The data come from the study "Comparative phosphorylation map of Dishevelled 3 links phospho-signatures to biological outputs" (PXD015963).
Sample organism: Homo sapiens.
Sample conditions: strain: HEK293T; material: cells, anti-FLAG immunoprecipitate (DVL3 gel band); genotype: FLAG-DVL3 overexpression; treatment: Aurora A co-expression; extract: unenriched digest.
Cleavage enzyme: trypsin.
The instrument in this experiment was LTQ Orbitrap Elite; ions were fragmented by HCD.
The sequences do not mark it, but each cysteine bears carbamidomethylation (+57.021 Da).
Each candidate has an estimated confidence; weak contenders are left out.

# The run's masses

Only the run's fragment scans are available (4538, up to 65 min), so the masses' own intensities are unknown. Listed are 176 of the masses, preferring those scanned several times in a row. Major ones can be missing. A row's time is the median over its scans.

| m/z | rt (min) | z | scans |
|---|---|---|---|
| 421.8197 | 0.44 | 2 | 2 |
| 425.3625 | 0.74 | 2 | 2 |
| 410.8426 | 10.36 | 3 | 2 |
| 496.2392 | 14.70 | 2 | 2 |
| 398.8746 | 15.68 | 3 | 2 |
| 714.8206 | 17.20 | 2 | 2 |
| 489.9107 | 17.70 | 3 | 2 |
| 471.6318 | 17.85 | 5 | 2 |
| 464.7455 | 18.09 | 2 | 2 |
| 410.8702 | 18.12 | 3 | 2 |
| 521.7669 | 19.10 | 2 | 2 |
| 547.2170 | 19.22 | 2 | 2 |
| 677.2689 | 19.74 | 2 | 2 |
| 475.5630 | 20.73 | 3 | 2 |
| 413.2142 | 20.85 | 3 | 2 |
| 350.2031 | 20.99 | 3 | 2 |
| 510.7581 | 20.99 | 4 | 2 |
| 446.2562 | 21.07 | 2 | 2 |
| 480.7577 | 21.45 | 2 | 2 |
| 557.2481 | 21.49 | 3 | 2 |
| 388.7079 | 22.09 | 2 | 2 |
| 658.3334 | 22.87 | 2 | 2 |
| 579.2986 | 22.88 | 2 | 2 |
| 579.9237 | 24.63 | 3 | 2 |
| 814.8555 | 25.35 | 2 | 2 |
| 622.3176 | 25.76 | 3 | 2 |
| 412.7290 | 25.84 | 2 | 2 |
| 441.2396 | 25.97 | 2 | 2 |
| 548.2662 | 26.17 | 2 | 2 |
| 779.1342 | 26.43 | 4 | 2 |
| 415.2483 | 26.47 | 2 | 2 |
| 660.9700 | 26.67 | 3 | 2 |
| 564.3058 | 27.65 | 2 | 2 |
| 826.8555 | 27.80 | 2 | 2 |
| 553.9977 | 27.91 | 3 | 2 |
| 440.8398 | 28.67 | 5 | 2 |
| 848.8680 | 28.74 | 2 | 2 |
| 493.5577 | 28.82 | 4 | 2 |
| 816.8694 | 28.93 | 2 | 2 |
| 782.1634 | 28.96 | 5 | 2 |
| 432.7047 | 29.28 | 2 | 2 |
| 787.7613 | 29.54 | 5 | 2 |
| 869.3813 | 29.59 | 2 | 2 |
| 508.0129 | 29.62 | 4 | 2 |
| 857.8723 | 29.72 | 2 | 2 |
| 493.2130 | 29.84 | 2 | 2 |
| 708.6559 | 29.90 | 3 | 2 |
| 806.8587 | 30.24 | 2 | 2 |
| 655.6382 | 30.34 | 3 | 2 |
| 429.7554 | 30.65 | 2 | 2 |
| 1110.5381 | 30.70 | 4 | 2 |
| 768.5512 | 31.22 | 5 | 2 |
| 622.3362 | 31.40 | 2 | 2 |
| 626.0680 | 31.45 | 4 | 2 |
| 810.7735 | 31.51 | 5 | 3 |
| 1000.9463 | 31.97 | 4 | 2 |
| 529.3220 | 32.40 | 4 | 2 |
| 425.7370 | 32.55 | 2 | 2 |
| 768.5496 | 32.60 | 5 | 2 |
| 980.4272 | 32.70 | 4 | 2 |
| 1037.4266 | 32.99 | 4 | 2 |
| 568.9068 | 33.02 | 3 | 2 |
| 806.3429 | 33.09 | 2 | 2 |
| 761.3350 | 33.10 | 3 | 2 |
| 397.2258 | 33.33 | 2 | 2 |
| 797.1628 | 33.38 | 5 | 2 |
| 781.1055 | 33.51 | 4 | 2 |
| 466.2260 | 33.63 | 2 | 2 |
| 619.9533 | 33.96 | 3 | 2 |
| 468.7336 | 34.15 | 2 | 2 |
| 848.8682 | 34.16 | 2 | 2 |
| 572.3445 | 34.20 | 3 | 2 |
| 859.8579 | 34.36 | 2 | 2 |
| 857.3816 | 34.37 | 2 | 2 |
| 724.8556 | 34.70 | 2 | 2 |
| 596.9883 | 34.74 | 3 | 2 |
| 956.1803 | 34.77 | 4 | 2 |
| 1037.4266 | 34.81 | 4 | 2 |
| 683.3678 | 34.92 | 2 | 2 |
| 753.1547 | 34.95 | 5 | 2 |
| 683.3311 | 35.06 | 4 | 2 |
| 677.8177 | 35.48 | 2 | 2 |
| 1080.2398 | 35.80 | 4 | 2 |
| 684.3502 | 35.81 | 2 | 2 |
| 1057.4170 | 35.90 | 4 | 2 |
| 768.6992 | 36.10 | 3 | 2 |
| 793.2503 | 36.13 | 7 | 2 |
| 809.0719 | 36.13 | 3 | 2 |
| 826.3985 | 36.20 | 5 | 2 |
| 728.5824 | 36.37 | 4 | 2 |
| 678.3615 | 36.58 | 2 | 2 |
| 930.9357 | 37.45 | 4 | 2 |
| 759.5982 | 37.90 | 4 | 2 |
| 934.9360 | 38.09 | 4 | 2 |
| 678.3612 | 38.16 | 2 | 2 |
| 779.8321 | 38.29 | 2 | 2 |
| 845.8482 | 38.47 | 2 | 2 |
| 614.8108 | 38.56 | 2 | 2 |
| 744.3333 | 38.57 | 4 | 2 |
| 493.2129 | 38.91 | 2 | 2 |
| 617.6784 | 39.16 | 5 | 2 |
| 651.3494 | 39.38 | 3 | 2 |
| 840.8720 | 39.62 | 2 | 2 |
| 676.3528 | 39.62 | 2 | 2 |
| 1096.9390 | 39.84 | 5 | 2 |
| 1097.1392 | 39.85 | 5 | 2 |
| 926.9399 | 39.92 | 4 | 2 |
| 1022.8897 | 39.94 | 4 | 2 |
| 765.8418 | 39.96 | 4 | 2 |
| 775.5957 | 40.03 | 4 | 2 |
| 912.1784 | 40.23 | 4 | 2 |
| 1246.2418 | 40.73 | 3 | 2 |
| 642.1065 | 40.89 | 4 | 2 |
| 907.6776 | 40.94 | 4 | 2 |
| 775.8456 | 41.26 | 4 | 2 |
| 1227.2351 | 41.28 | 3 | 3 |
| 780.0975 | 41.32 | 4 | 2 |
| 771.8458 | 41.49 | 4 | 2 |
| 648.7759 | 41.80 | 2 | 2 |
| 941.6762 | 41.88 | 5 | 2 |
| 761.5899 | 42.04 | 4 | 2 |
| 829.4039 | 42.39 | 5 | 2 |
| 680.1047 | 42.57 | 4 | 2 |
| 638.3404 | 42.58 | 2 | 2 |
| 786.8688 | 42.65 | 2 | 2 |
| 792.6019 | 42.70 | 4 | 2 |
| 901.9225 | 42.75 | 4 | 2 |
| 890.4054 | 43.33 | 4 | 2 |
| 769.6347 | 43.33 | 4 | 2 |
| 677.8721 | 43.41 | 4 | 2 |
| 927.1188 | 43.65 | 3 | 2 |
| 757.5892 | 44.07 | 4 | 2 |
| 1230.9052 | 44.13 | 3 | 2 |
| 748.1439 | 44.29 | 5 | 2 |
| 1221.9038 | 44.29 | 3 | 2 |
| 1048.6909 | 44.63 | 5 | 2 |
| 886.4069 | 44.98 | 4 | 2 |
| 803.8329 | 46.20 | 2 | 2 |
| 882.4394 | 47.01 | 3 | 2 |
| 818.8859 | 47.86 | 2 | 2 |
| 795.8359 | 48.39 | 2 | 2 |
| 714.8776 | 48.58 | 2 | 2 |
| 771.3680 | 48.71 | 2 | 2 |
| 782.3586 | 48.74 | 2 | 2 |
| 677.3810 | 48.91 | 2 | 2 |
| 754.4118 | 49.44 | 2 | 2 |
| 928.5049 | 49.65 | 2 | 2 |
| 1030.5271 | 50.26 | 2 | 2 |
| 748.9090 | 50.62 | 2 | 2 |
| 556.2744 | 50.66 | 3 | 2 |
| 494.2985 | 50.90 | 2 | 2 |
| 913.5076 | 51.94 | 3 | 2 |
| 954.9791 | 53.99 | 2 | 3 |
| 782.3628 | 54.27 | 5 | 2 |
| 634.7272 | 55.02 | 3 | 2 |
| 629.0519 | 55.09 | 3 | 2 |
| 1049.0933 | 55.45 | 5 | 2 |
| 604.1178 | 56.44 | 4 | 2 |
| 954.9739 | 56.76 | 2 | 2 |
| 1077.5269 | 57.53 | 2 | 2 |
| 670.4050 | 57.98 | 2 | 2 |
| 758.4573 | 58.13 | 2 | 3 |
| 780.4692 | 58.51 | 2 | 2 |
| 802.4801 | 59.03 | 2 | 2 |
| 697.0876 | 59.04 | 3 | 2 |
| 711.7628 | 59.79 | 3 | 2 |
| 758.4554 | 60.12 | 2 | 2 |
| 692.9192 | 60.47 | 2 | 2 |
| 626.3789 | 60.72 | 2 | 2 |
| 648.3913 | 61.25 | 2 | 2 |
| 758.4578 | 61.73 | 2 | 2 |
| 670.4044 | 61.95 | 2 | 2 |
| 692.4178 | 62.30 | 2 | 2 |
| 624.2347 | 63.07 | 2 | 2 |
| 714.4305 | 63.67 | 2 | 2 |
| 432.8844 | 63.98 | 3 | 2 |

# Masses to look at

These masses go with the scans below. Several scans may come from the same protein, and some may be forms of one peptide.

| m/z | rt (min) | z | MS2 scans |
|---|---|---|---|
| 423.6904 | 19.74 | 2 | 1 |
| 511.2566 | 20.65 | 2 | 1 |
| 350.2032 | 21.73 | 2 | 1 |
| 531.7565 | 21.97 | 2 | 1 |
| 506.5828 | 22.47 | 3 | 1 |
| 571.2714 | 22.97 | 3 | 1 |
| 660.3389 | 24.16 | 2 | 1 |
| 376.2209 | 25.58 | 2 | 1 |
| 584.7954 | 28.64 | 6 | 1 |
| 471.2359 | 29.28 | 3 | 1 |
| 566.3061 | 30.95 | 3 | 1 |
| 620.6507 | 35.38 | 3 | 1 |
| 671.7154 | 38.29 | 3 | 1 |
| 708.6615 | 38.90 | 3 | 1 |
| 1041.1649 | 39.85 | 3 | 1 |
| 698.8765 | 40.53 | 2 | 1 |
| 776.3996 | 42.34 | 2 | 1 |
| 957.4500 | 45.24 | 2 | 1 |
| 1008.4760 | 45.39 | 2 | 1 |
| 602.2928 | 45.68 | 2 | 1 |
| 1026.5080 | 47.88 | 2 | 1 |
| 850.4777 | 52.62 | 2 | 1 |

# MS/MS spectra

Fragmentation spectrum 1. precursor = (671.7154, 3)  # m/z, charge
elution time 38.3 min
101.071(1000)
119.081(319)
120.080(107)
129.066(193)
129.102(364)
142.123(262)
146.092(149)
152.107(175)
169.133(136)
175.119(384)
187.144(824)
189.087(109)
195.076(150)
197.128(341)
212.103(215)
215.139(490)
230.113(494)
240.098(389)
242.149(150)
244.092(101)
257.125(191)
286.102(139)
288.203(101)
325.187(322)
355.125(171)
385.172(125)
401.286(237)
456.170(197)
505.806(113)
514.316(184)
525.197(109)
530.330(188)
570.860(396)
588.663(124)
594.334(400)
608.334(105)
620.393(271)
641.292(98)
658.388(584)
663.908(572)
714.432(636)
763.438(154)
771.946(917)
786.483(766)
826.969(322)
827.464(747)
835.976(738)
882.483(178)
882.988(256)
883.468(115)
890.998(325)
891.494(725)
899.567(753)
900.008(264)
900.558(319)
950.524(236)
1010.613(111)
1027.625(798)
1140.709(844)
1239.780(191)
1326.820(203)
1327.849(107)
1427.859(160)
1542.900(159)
Fragment ions:
175.119,y1
288.203,y2
401.286,y3
530.330,y4
658.388,y5
786.483,y6
899.567,y7
1027.625,y8
514.316,y8^2+
1140.709,y9
570.860,y9^2+
1239.780,y10
620.393,y10^2+
1326.820,y11
663.908,y11^2+
1427.859,y12
714.432,y12^2+
771.946,y13^2+
835.976,y14^2+
900.008,y15^2+
950.524,y16^2+
215.139,b2
505.806,y8-NH3^2+
763.438,y13-NH3^2+
826.969,y14-H2O^2+
827.464,y14-NH3^2+
890.998,y15-H2O^2+
891.494,y15-NH3^2+
197.128,b2-H2O
325.187,b3-H2O
187.144,a2
189.087,internal-TS
212.103,internal-TQ-H2O
230.113,internal-TQ
242.149,internal-LQ
244.092,internal-QD
257.125,internal-QQ
101.071,Imm-Q
Candidate sequences:
  LTQQDTSVLQLKQELLR, 0.99
Source protein: Dixin (DIXDC1, Q155Q3)

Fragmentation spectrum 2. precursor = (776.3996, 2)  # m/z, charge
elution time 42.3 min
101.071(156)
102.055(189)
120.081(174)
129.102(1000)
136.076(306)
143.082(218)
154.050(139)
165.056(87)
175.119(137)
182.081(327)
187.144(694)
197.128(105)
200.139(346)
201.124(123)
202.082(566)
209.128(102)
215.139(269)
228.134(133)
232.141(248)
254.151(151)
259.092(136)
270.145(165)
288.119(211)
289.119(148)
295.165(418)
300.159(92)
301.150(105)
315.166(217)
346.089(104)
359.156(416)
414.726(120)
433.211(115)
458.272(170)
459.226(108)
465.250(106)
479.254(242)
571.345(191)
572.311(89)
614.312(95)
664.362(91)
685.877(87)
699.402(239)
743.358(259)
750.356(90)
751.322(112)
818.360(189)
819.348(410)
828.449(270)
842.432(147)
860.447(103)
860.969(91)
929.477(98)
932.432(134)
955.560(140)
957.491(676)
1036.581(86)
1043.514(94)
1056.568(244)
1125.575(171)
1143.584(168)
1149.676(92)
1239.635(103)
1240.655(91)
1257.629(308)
Fragment ions:
182.081,y1
295.165,y2
215.139,b2
571.345,b5
699.402,b6
828.449,b7
414.726,b7^2+
957.491,b8
479.254,b8^2+
1056.568,b9
1143.584,b10
1257.629,b11
197.128,b2-H2O
1125.575,b10-H2O
1239.635,b11-H2O
187.144,a2
301.150,internal-VSN
315.166,internal-SNL
101.071,Imm-Q
102.055,Imm-E
136.076,Imm-Y
Candidate sequences:
  TIKDLQEEVSNLY, 0.99
Source protein: E3 UFM1-protein ligase 1 (UFL1, O94874)

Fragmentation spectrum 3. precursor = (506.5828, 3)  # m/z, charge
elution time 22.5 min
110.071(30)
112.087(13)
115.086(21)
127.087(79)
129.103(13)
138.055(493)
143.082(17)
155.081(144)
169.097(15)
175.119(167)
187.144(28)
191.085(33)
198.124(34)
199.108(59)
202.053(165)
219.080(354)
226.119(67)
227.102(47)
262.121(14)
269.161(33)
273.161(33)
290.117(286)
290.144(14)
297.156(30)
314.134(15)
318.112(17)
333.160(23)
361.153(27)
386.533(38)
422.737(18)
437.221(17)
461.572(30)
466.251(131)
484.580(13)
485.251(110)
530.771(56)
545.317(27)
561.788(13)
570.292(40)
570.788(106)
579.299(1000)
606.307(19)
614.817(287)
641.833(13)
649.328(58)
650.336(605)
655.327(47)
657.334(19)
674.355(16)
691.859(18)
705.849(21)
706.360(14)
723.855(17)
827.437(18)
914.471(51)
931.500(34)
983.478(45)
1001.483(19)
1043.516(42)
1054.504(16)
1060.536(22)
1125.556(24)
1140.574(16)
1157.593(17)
Fragment ions:
175.119,y1
290.144,y2
545.317,y4
273.161,y4^2+
674.355,y5
422.737,y7^2+
931.500,y8
466.251,y8^2+
1060.536,y9
530.771,y9^2+
1157.593,y10
579.299,y10^2+
614.817,y11^2+
650.336,y12^2+
723.855,y13^2+
219.080,b2
290.117,b3
361.153,b4
657.334,y5-NH3
827.437,y7-NH3
914.471,y8-NH3
1043.516,y9-NH3
1140.574,y10-NH3
570.292,y10-H2O^2+
570.788,y10-NH3^2+
606.307,y11-NH3^2+
691.859,y13-CH4SO^2+
155.081,b2-CH4SO
226.119,b3-CH4SO
297.156,b4-CH4SO
191.085,a2
262.121,a3
333.160,a4
485.251,prec-CH4SO^3+
115.086,internal-AA-CO
143.082,internal-AA
169.097,internal-AP
199.108,internal-PE-CO
227.102,internal-PE
314.134,internal-PES
112.087,Imm-R-NH3
Candidate sequences:
  AM[Oxidation]AAPESGLEVRDR, 0.99
Source protein: Segment polarity protein dishevelled homolog DVL-2 (DVL2, O14641)

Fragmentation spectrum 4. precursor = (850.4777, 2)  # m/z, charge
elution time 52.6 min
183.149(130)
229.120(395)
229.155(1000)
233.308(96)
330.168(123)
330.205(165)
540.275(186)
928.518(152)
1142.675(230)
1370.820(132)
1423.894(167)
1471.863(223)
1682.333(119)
Fragment ions:
229.155,y2
330.205,y3
1370.820,y12
1471.863,y13
229.120,b2
330.168,b3
1142.675,y10-H2O
Candidate sequences:
  VETPLEEAIKFLTPL, 0.85
  none of these, 0.15
Source protein: N-alpha-acetyltransferase 15, NatA auxiliary subunit (NAA15, Q9BXJ9)

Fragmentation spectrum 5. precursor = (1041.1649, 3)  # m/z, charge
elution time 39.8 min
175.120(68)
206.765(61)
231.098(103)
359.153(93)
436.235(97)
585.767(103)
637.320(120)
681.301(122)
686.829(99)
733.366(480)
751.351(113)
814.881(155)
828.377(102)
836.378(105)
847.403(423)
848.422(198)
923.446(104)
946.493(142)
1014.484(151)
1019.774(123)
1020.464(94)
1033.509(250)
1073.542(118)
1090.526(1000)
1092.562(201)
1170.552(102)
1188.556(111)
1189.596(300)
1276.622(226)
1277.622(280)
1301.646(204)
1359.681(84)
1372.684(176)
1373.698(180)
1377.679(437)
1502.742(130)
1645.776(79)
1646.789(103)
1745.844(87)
Fragment ions:
175.120,y1
436.235,y3
733.366,y6
847.403,y7
1033.509,y9
1090.526,y10
1189.596,y11
1276.622,y12
1377.679,y13
231.098,b2
359.153,b3
681.301,b7
828.377,b8
1014.484,b10
686.829,b14^2+
751.351,b15^2+
1645.776,b17
923.446,b19^2+
1359.681,y13-H2O
585.767,b12-H2O^2+
1277.622,y12 M+1
1646.789,b17 M+1
Candidate sequences:
  TEQGGAHFSVSSLAEGSVTSVGSVNPAENFR, 0.99
Source protein: X-ray repair cross-complementing protein 5 (XRCC5, P13010)

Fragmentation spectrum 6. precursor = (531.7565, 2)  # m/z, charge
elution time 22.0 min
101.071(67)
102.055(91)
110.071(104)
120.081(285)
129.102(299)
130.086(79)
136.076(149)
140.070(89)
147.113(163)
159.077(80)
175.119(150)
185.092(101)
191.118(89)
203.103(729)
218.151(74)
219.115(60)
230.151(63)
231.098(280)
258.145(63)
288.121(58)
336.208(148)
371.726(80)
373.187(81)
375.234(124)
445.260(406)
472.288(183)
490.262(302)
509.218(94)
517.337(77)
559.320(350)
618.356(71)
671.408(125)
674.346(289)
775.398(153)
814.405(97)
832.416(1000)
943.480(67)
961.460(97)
Fragment ions:
175.119,y1
375.234,y3
472.288,y4
559.320,y5
674.346,y6
775.398,y7
832.416,y8
961.460,y9
231.098,b2
288.121,b3
814.405,y8-H2O
203.103,a2
159.077,internal-GT
185.092,internal-SP
102.055,Imm-E
Candidate sequences:
  TEGTDSPLSR, 0.99
Source protein: Dixin (DIXDC1, Q155Q3)

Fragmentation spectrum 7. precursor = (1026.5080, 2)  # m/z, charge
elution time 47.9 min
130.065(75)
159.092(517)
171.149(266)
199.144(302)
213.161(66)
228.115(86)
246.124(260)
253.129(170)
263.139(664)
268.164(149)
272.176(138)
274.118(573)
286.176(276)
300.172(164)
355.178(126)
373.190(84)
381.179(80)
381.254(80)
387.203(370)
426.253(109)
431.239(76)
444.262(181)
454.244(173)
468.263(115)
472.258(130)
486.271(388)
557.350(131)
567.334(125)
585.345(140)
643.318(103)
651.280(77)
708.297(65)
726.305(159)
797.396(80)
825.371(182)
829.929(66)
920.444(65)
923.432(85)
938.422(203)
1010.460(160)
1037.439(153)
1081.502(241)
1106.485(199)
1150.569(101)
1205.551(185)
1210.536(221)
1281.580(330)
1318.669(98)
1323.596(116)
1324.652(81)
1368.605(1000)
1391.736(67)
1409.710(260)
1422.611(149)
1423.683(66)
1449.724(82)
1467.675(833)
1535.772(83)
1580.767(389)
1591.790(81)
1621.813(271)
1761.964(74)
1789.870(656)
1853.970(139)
Fragment ions:
643.318,y6
1281.580,y12
1368.605,y13
1467.675,y14
1580.767,y15
199.144,b2
286.176,b3
472.258,b4
585.345,b5
1409.710,b13
268.164,b3-H2O
454.244,b4-H2O
567.334,b5-H2O
171.149,a2
444.262,a4
557.350,a5
355.178,internal-VSW-H2O
373.190,internal-VSW
387.203,internal-SWL
486.271,internal-VSWL
159.092,Imm-W
Candidate sequences:
  VVSWLVSSDNPQPEMAPPV, 0.55
  none of these, 0.45
Source protein: Segment polarity protein dishevelled homolog DVL-2 (DVL2, O14641), if the peptide is right

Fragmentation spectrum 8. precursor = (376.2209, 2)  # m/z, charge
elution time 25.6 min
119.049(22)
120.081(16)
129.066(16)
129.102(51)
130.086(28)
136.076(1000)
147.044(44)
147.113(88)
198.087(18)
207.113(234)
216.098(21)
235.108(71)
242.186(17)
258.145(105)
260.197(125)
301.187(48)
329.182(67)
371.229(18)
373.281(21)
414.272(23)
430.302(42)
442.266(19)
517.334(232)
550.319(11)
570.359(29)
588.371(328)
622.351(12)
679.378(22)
Fragment ions:
147.113,y1
260.197,y2
373.281,y3
430.302,y4
517.334,y5
588.371,y6
235.108,b2
129.102,y1-H2O
130.086,y1-NH3
242.186,y2-H2O
570.359,y6-H2O
207.113,a2
198.087,internal-ASG-H2O
216.098,internal-ASG
258.145,internal-SGL
329.182,internal-ASGL
371.229,internal-SGLL
136.076,Imm-Y
Candidate sequences:
  YASGLLK, 0.99
Source protein: Segment polarity protein dishevelled homolog DVL-2 (DVL2, O14641)

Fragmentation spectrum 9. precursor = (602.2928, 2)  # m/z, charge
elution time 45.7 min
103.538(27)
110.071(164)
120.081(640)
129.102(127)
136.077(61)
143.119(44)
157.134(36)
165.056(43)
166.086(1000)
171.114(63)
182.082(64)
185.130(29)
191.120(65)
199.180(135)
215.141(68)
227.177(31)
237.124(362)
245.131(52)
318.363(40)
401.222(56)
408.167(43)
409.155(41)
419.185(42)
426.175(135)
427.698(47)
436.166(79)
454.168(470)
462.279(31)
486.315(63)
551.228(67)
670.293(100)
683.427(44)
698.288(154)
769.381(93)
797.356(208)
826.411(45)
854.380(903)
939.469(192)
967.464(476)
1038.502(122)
Fragment ions:
166.086,y1
237.124,y2
454.168,b4
698.288,b6
797.356,b7
854.380,b8
427.698,b8^2+
967.464,b9
1038.502,b10
426.175,a4
670.293,a6
939.469,a9
143.119,internal-GL-CO
157.134,internal-LA-CO
171.114,internal-GL
185.130,internal-LA
245.131,internal-PF
401.222,internal-PFVG
110.071,Imm-H
120.081,Imm-F
Candidate sequences:
  DNSHPFVGLAF, 0.99
Source protein: Elongation factor G, mitochondrial (GFM1, Q96RP9)

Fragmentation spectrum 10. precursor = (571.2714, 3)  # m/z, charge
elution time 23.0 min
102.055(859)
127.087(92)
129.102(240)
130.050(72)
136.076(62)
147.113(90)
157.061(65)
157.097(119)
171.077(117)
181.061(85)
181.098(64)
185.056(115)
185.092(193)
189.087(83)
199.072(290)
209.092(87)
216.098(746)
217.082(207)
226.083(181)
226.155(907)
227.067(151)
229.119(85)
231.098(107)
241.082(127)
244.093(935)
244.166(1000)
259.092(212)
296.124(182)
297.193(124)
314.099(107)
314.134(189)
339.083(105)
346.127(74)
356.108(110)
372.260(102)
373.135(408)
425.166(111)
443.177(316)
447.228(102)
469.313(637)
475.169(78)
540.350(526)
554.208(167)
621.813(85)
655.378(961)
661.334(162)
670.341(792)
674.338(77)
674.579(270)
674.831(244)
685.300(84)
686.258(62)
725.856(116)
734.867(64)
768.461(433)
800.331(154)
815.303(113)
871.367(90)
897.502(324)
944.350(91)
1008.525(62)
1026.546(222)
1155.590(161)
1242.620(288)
Fragment ions:
147.113,y1
244.166,y2
372.260,y3
469.313,y4
540.350,y5
655.378,y6
768.461,y7
897.502,y8
1026.546,y9
1155.590,y10
1242.620,y11
621.813,y11^2+
670.341,y12^2+
447.228,y12^3+
734.867,y13^2+
244.093,b2
373.135,b3
686.258,b6
815.303,b7
944.350,b8
129.102,y1-H2O
226.155,y2-H2O
661.334,y12-H2O^2+
725.856,y13-H2O^2+
226.083,b2-H2O
227.067,b2-NH3
356.108,b3-NH3
216.098,a2
157.097,internal-PS-CO
185.092,internal-PS
189.087,internal-SE-CO
199.072,internal-SE-H2O
217.082,internal-SE
229.119,internal-ID
231.098,internal-EE-CO
241.082,internal-EE-H2O
259.092,internal-EE
296.124,internal-EPS-H2O
297.193,internal-APK
314.134,internal-EPS
346.127,internal-SEE
443.177,internal-EEPS
475.169,internal-SEEE
685.300,internal-PSEEEI
102.055,Imm-E
Candidate sequences:
  NEEPSEEEIDAPKPK, 0.99
Source protein: Nucleolar RNA helicase 2 (DDX21, Q9NR30)

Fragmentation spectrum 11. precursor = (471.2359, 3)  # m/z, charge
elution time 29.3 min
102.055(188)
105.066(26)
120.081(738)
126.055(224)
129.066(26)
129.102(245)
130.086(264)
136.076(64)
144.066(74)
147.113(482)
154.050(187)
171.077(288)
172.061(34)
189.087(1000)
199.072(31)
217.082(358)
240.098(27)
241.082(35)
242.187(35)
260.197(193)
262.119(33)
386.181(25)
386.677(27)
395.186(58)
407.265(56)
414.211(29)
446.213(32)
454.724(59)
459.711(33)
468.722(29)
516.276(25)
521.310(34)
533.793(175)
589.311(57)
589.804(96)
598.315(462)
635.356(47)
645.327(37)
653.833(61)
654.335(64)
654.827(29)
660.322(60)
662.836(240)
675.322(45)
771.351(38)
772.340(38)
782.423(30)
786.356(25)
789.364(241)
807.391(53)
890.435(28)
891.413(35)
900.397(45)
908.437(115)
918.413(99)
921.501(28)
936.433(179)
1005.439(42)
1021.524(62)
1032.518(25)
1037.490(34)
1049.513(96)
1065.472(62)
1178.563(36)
Fragment ions:
147.113,y1
260.197,y2
407.265,y3
521.310,y4
635.356,y5
782.423,y6
533.793,y8^2+
598.315,y9^2+
662.836,y10^2+
217.082,b2
1005.439,b8
129.102,y1-H2O
130.086,y1-NH3
242.187,y2-H2O
921.501,y7-NH3
589.311,y9-H2O^2+
589.804,y9-NH3^2+
653.833,y10-H2O^2+
199.072,b2-H2O
189.087,a2
262.119,internal-FN
414.211,internal-EQR
102.055,Imm-E
120.081,Imm-F
654.335,y10-H2O^2+ M+1
Candidate sequences:
  SEEQRFNNFLK, 0.99
Source protein: X-ray repair cross-complementing protein 5 (XRCC5, P13010)

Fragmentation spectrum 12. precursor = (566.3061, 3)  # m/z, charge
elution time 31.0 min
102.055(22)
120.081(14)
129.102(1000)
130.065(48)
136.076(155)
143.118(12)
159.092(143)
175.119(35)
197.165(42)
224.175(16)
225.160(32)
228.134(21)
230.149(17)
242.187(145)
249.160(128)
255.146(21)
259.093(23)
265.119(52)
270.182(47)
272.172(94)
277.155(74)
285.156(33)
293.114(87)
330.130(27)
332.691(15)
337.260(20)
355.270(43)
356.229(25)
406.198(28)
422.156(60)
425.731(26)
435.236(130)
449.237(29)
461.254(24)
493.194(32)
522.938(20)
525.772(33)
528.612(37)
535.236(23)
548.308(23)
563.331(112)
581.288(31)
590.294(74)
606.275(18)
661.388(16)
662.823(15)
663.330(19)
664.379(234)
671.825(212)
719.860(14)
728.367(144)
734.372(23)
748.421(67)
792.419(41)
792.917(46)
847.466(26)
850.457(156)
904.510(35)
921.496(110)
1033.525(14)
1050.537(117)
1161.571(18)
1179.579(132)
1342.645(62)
Fragment ions:
175.119,y1
272.172,y2
435.236,y3
563.331,y4
664.379,y5
332.691,y5^2+
850.457,y6
425.731,y6^2+
921.496,y7
461.254,y7^2+
1050.537,y8
525.772,y8^2+
1179.579,y9
590.294,y9^2+
1342.645,y10
671.825,y10^2+
728.367,y11^2+
792.419,y12^2+
528.612,y12^3+
242.187,b2
355.270,b3
255.146,y2-NH3
1161.571,y9-H2O
581.288,y9-H2O^2+
662.823,y10-H2O^2+
719.860,y11-NH3^2+
224.175,b2-H2O
225.160,b2-NH3
337.260,b3-H2O
230.149,internal-TK
249.160,internal-IY-CO
259.093,internal-EE
265.119,internal-YE-CO
277.155,internal-IY
293.114,internal-YE
330.130,internal-EEA
406.198,internal-IYE
422.156,internal-YEE
493.194,internal-YEEA
535.236,internal-IYEE
102.055,Imm-E
136.076,Imm-Y
159.092,Imm-W
663.330,y10-H2O^2+ M+1
792.917,y12^2+ M+1
Candidate sequences:
  LKIYEEAWTKYPR, 0.99
Source protein: N-alpha-acetyltransferase 15, NatA auxiliary subunit (NAA15, Q9BXJ9)

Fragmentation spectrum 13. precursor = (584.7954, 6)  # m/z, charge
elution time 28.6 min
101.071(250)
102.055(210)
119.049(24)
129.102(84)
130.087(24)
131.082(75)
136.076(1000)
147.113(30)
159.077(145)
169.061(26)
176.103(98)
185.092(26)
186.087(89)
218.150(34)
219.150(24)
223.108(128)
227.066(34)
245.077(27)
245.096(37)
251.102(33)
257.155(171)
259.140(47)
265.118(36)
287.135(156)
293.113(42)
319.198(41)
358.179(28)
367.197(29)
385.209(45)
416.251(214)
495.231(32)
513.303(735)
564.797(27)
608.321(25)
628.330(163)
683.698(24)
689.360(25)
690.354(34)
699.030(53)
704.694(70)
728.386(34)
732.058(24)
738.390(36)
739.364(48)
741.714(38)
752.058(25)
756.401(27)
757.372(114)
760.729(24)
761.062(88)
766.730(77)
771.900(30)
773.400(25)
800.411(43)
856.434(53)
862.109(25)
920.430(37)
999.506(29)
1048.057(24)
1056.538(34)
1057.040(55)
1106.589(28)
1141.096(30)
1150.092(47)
Fragment ions:
147.113,y1
218.150,y2
319.198,y3
416.251,y4
513.303,y5
257.155,y5^2+
628.330,y6
757.372,y7
920.430,y8
159.077,b2
287.135,b3
862.109,b24^3+
129.102,y1-H2O
130.087,y1-NH3
739.364,y7-H2O
495.231,y9-H2O^2+
131.082,a2
259.140,a3
186.087,internal-GQ
223.108,internal-SY-CO
227.066,internal-ED-H2O
245.077,internal-ED
245.096,internal-PM[Oxidation]
251.102,internal-SY
265.118,internal-YE-CO
293.113,internal-YE
358.179,internal-PM[Oxidation]I
367.197,internal-PPTA
608.321,internal-PM[Oxidation]IHI
101.071,Imm-Q
102.055,Imm-E
136.076,Imm-Y
Candidate sequences:
  TGQPM[Oxidation]IHIYLDKETGKPKGDATVSYEDPPTAK, 0.90
Source protein: RNA-binding protein EWS (EWSR1, Q01844)

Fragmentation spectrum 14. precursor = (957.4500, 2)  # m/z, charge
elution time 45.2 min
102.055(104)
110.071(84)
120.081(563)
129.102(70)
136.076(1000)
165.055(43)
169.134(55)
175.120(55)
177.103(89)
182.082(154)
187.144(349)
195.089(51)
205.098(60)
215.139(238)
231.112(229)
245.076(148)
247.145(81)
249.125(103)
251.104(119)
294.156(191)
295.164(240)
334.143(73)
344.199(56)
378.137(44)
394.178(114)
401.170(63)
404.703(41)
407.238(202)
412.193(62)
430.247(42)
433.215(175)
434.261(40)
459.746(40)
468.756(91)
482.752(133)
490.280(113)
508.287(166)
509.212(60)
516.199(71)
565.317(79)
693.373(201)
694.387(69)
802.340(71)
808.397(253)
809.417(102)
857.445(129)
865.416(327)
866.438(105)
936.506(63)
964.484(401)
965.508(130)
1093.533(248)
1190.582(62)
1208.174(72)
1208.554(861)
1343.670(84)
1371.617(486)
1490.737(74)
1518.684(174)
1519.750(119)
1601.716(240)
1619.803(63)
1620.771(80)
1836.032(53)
Fragment ions:
182.082,y1
295.164,y2
1620.771,y14
195.089,b2
294.156,b3
407.238,b4
508.287,b5
565.317,b6
693.373,b7
808.397,b8
404.703,b8^2+
865.416,b9
433.215,b9^2+
964.484,b10
482.752,b10^2+
1093.533,b11
1208.554,b12
1371.617,b13
1518.684,b14
490.280,b5-H2O
1601.716,b15-H2O
187.144,internal-IT-CO
215.139,internal-IT
231.112,internal-FT-H2O
245.076,internal-ED
249.125,internal-FT
401.170,internal-DGVE
102.055,Imm-E
110.071,Imm-H
120.081,Imm-F
136.076,Imm-Y
Candidate sequences:
  HGVITGQDGVEDYFTLY, 0.99
Source protein: Elongation factor G, mitochondrial (GFM1, Q96RP9)

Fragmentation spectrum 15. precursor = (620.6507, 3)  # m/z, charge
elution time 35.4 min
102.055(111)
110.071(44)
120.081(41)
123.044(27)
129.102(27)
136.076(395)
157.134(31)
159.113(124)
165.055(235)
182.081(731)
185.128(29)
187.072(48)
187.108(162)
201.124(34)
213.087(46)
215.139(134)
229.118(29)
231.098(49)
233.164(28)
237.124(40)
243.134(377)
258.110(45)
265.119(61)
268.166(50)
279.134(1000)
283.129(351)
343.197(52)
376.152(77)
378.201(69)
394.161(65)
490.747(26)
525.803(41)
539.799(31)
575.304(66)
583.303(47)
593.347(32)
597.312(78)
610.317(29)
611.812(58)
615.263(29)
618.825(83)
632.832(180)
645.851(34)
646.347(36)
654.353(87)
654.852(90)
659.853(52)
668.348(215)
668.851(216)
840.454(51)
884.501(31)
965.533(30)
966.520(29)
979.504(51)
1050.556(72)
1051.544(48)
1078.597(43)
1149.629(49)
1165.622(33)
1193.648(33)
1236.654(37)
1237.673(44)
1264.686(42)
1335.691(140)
Fragment ions:
182.081,y1
283.129,y2
187.108,b2
343.197,b4
593.347,b6
1078.597,b10
539.799,b10^2+
597.312,b11^2+
632.832,b12^2+
1335.691,b13
668.348,b13^2+
265.119,y2-H2O
394.161,y3-H2O
268.166,b3-H2O
159.113,a2
157.134,internal-AI-CO
185.128,internal-AI
187.072,internal-DA
201.124,internal-DI-CO
213.087,internal-ET-H2O
215.139,internal-IE-CO
229.118,internal-DI
231.098,internal-ET
243.134,internal-IE
258.110,internal-DAA
102.055,Imm-E
110.071,Imm-H
136.076,Imm-Y
668.851,b13^2+ M+1
Candidate sequences:
  VSVGIHKEDIDAAIETY, 0.99
Source protein: Ribonucleoside-diphosphate reductase large subunit (RRM1, P23921)

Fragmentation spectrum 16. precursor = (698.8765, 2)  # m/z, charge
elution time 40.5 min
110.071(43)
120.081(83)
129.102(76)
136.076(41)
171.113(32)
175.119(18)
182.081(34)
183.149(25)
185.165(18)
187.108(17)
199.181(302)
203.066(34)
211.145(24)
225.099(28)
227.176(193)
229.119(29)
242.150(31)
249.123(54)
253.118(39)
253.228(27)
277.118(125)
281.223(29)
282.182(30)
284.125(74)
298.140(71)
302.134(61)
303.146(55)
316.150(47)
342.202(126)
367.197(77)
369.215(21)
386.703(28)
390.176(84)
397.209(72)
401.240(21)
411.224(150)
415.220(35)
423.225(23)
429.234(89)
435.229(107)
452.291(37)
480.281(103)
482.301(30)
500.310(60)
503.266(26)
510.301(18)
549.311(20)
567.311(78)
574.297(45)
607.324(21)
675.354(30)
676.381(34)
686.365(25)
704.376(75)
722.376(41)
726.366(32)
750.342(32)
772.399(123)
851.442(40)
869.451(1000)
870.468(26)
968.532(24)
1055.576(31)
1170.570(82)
Fragment ions:
303.146,y2
390.176,y3
503.266,y4
574.297,y5
772.399,y7
386.703,y7^2+
869.451,y8
435.229,y8^2+
1170.570,y11
227.176,b2
342.202,b3
429.234,b4
851.442,y8-H2O
411.224,b4-H2O
199.181,a2
401.240,a4
187.108,internal-SV
203.066,internal-DS
225.099,internal-SH
229.119,internal-LD
284.125,internal-DSV-H2O
298.140,internal-LDS-H2O
302.134,internal-DSV
316.150,internal-LDS
367.197,internal-PPTA
415.220,internal-LDSV
480.281,internal-PPTAI
567.311,internal-PPTAIS
110.071,Imm-H
120.081,Imm-F
Candidate sequences:
  LLDSVPPTAISHF, 0.99
Source protein: Nucleolar RNA helicase 2 (DDX21, Q9NR30)

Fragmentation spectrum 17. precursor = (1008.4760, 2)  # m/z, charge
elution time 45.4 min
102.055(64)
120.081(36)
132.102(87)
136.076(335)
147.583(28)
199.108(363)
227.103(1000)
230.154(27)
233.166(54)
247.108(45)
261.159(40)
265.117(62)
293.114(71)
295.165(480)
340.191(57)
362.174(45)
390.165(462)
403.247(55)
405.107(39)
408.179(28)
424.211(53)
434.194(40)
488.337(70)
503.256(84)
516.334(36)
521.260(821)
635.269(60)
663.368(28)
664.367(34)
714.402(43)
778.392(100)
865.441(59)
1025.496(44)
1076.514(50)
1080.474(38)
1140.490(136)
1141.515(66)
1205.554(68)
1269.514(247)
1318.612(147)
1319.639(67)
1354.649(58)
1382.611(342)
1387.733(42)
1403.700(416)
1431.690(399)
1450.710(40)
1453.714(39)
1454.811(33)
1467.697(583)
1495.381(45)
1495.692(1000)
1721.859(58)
Fragment ions:
132.102,y1
295.165,y2
424.211,y3
521.260,y4
403.247,b3
516.334,b4
663.368,b5
778.392,b6
1140.490,b9
1269.514,b10
635.269,b10^2+
1382.611,b11
1495.692,b12
503.256,y4-H2O
1318.612,b11-CH4SO
488.337,a4
1467.697,a12
199.108,internal-PE-CO
227.103,internal-PE
233.166,internal-FI-CO
261.159,internal-FI
265.117,internal-EY-CO
293.114,internal-EY
340.191,internal-IPE
390.165,internal-PEY
405.107,internal-CDE
102.055,Imm-E
120.081,Imm-F
136.076,Imm-Y
Candidate sequences:
  RVFIM[Oxidation]DSCDELIPEYL, 0.99
Source protein: Heat shock protein HSP 90-beta (HSP90AB1, P08238) (or a close relative)

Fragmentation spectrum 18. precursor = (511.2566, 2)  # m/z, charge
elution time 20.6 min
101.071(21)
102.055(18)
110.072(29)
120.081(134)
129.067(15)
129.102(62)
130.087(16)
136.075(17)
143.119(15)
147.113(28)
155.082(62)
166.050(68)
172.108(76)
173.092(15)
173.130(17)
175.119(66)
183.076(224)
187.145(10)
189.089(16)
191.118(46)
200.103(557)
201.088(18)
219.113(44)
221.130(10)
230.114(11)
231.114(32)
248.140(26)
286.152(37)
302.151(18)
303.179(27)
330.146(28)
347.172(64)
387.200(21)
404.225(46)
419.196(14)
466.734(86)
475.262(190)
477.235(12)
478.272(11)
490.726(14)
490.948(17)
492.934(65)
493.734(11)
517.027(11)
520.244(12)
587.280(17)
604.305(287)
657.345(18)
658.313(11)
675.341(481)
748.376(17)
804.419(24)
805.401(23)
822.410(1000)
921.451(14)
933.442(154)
Fragment ions:
175.119,y1
303.179,y2
404.225,y3
475.262,y4
604.305,y5
675.341,y6
822.410,y7
200.103,b2
347.172,b3
286.152,y2-NH3
387.200,y3-NH3
587.280,y5-NH3
658.313,y6-NH3
933.442,y8-NH3
466.734,y8-H2O^2+
183.076,b2-NH3
330.146,b3-NH3
172.108,a2
155.082,internal-AT-H2O
173.092,internal-AT
191.118,internal-FA-CO
201.088,internal-AE
219.113,internal-FA
230.114,internal-TQ
419.196,internal-FAEA
101.071,Imm-Q
102.055,Imm-E
120.081,Imm-F
Candidate sequences:
  AQFAEATQR, 0.99
Source protein: E3 UFM1-protein ligase 1 (UFL1, O94874)

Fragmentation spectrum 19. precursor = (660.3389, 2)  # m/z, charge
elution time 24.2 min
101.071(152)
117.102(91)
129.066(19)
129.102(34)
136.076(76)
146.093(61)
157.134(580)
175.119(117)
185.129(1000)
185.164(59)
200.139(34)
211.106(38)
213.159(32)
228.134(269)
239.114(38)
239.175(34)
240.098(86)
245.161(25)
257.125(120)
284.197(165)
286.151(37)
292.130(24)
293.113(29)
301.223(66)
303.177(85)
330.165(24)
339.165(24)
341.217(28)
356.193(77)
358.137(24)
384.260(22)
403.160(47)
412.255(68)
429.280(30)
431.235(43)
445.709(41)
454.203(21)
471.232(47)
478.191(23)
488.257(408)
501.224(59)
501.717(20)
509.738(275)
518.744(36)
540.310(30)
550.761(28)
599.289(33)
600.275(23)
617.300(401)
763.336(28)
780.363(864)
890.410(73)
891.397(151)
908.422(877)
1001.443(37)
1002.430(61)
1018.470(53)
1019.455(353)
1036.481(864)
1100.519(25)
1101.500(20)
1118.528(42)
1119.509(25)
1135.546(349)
Fragment ions:
175.119,y1
303.177,y2
431.235,y3
488.257,y4
617.300,y5
780.363,y6
908.422,y7
1036.481,y8
518.744,y8^2+
1135.546,y9
185.129,b2
284.197,b3
412.255,b4
540.310,b5
286.151,y2-NH3
471.232,y4-NH3
599.289,y5-H2O
600.275,y5-NH3
763.336,y6-NH3
890.410,y7-H2O
891.397,y7-NH3
445.709,y7-H2O^2+
1018.470,y8-H2O
1019.455,y8-NH3
509.738,y8-H2O^2+
1118.528,y9-NH3
157.134,a2
384.260,a4
185.164,internal-LV-CO
200.139,internal-VQ-CO
213.159,internal-LV
228.134,internal-VQ
257.125,internal-QQ
292.130,internal-QY
293.113,internal-YE
341.217,internal-LVQ
356.193,internal-VQQ
478.191,internal-QYEG
101.071,Imm-Q
136.076,Imm-Y
Candidate sequences:
  ALVQQYEGQQR, 0.99
Source protein: Dixin (DIXDC1, Q155Q3)

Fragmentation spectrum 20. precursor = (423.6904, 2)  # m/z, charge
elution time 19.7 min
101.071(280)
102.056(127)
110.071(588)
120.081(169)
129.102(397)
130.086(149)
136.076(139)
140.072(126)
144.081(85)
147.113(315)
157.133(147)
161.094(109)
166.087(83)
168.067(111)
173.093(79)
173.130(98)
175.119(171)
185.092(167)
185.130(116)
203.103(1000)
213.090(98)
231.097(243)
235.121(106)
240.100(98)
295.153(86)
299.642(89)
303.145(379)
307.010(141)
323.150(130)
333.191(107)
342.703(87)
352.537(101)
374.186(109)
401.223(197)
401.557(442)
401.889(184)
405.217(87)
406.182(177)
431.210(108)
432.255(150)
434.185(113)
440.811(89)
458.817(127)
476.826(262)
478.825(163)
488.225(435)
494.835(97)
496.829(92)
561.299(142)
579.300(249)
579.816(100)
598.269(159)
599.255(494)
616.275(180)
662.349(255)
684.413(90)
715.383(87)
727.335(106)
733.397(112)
Fragment ions:
166.087,y1
303.145,y2
374.186,y3
431.210,y4
488.225,y5
616.275,y6
231.097,b2
599.255,y6-NH3
213.090,b2-H2O
203.103,a2
101.071,Imm-Q
102.056,Imm-E
110.071,Imm-H
120.081,Imm-F
Candidate sequences:
  TEQGGAHF, 0.99
Source protein: X-ray repair cross-complementing protein 5 (XRCC5, P13010)

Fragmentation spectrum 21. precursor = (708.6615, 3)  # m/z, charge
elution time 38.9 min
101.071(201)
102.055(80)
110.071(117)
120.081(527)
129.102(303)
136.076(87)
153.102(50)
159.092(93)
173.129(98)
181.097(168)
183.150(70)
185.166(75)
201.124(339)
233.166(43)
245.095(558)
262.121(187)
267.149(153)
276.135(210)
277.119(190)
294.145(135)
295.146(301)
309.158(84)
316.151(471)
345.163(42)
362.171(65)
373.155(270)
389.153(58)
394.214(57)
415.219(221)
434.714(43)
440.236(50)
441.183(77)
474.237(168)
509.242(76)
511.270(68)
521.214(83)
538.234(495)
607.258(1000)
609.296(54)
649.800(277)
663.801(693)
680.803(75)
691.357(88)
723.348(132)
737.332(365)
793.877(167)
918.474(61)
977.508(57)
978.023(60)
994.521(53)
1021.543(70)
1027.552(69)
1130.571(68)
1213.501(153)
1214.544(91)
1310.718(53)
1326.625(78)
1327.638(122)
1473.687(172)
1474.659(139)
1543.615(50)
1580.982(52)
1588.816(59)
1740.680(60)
Fragment ions:
294.145,y2
441.183,y3
538.234,y4
1213.501,b11
607.258,b11^2+
663.801,b12^2+
737.332,b13^2+
793.877,b14^2+
276.135,y2-H2O
277.119,y2-NH3
474.237,y4-CH4SO
373.155,internal-PM[Oxidation]Q
101.071,Imm-Q
102.055,Imm-E
110.071,Imm-H
120.081,Imm-F
Candidate sequences:
  KVEAAHCAACDLFIPM[Oxidation]QF, 0.90
Source protein: A-kinase anchor protein 8-like (AKAP8L, Q9ULX6)

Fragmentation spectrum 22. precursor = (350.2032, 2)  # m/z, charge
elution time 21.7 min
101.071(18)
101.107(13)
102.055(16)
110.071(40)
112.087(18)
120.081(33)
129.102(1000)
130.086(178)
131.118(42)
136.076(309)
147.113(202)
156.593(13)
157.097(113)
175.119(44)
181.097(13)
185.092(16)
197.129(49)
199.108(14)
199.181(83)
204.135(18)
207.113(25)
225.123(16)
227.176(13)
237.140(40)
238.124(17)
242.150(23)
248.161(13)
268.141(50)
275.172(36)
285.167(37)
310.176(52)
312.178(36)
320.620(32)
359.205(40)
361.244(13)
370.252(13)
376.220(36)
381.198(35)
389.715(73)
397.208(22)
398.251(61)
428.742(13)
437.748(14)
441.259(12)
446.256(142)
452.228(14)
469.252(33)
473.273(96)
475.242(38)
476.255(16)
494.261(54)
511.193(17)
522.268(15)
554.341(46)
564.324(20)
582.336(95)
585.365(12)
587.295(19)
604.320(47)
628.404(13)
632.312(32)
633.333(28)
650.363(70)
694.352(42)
Fragment ions: -
Candidate sequences: no reliable match

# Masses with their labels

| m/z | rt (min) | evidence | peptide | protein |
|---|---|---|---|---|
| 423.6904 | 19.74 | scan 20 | TEQGGAHF | XRCC5 |
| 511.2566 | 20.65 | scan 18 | AQFAEATQR | UFL1 |
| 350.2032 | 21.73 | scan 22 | unlabelled | - |
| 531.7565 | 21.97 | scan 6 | TEGTDSPLSR | DIXDC1 |
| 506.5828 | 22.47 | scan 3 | AM[Oxidation]AAPESGLEVRDR | DVL2 |
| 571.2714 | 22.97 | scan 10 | NEEPSEEEIDAPKPK | DDX21 |
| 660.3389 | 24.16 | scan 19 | ALVQQYEGQQR | DIXDC1 |
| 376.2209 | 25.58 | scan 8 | YASGLLK | DVL2 |
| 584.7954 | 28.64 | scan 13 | TGQPM[Oxidation]IHIYLDKETGKPKGDATVSYEDPPTAK | EWSR1 |
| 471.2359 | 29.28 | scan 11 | SEEQRFNNFLK | XRCC5 |
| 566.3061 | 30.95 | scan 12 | LKIYEEAWTKYPR | NAA15 |
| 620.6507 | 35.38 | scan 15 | VSVGIHKEDIDAAIETY | RRM1 |
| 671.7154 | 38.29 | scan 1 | LTQQDTSVLQLKQELLR | DIXDC1 |
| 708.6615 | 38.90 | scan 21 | KVEAAHCAACDLFIPM[Oxidation]QF | AKAP8L |
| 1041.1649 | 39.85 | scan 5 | TEQGGAHFSVSSLAEGSVTSVGSVNPAENFR | XRCC5 |
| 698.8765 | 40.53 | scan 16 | LLDSVPPTAISHF | DDX21 |
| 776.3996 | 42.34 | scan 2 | TIKDLQEEVSNLY | UFL1 |
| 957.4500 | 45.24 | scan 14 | HGVITGQDGVEDYFTLY | GFM1 |
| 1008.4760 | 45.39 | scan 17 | RVFIM[Oxidation]DSCDELIPEYL | HSP90AB1 (or a close relative) |
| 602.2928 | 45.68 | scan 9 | DNSHPFVGLAF | GFM1 |
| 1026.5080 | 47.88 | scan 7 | VVSWLVSSDNPQPEMAPPV (uncertain) | DVL2, if the peptide is right |
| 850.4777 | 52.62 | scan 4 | VETPLEEAIKFLTPL | NAA15 |

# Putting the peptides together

- Scans 1, 6 and 19: 3 peptides of Dixin (DIXDC1, Q155Q3). These scans cover residues 200-210, 256-265 and 378-394 of its 683 residues.
- Scans 2 and 18: 2 peptides of E3 UFM1-protein ligase 1 (UFL1, O94874). These scans cover residues 18-26 and 536-548 of its 794 residues.
- Scans 3 and 8: 2 peptides of Segment polarity protein dishevelled homolog DVL-2 (DVL2, O14641). These scans cover residues 429-442 and 478-484 of its 736 residues. Scan 7 may belong here too.
- Scans 4 and 12: 2 peptides of N-alpha-acetyltransferase 15, NatA auxiliary subunit (NAA15, Q9BXJ9). These scans cover residues 277-289 and 650-664 of its 866 residues.
- Scans 5, 11 and 20: 3 peptides of X-ray repair cross-complementing protein 5 (XRCC5, P13010). These scans cover residues 569-599 and 650-660 of its 732 residues.
- Scans 9 and 14: 2 peptides of Elongation factor G, mitochondrial (GFM1, Q96RP9). These scans cover residues 348-358 and 672-688 of its 751 residues.
- Scans 10 and 16: 2 peptides of Nucleolar RNA helicase 2 (DDX21, Q9NR30). These scans cover residues 117-131 and 582-594 of its 783 residues.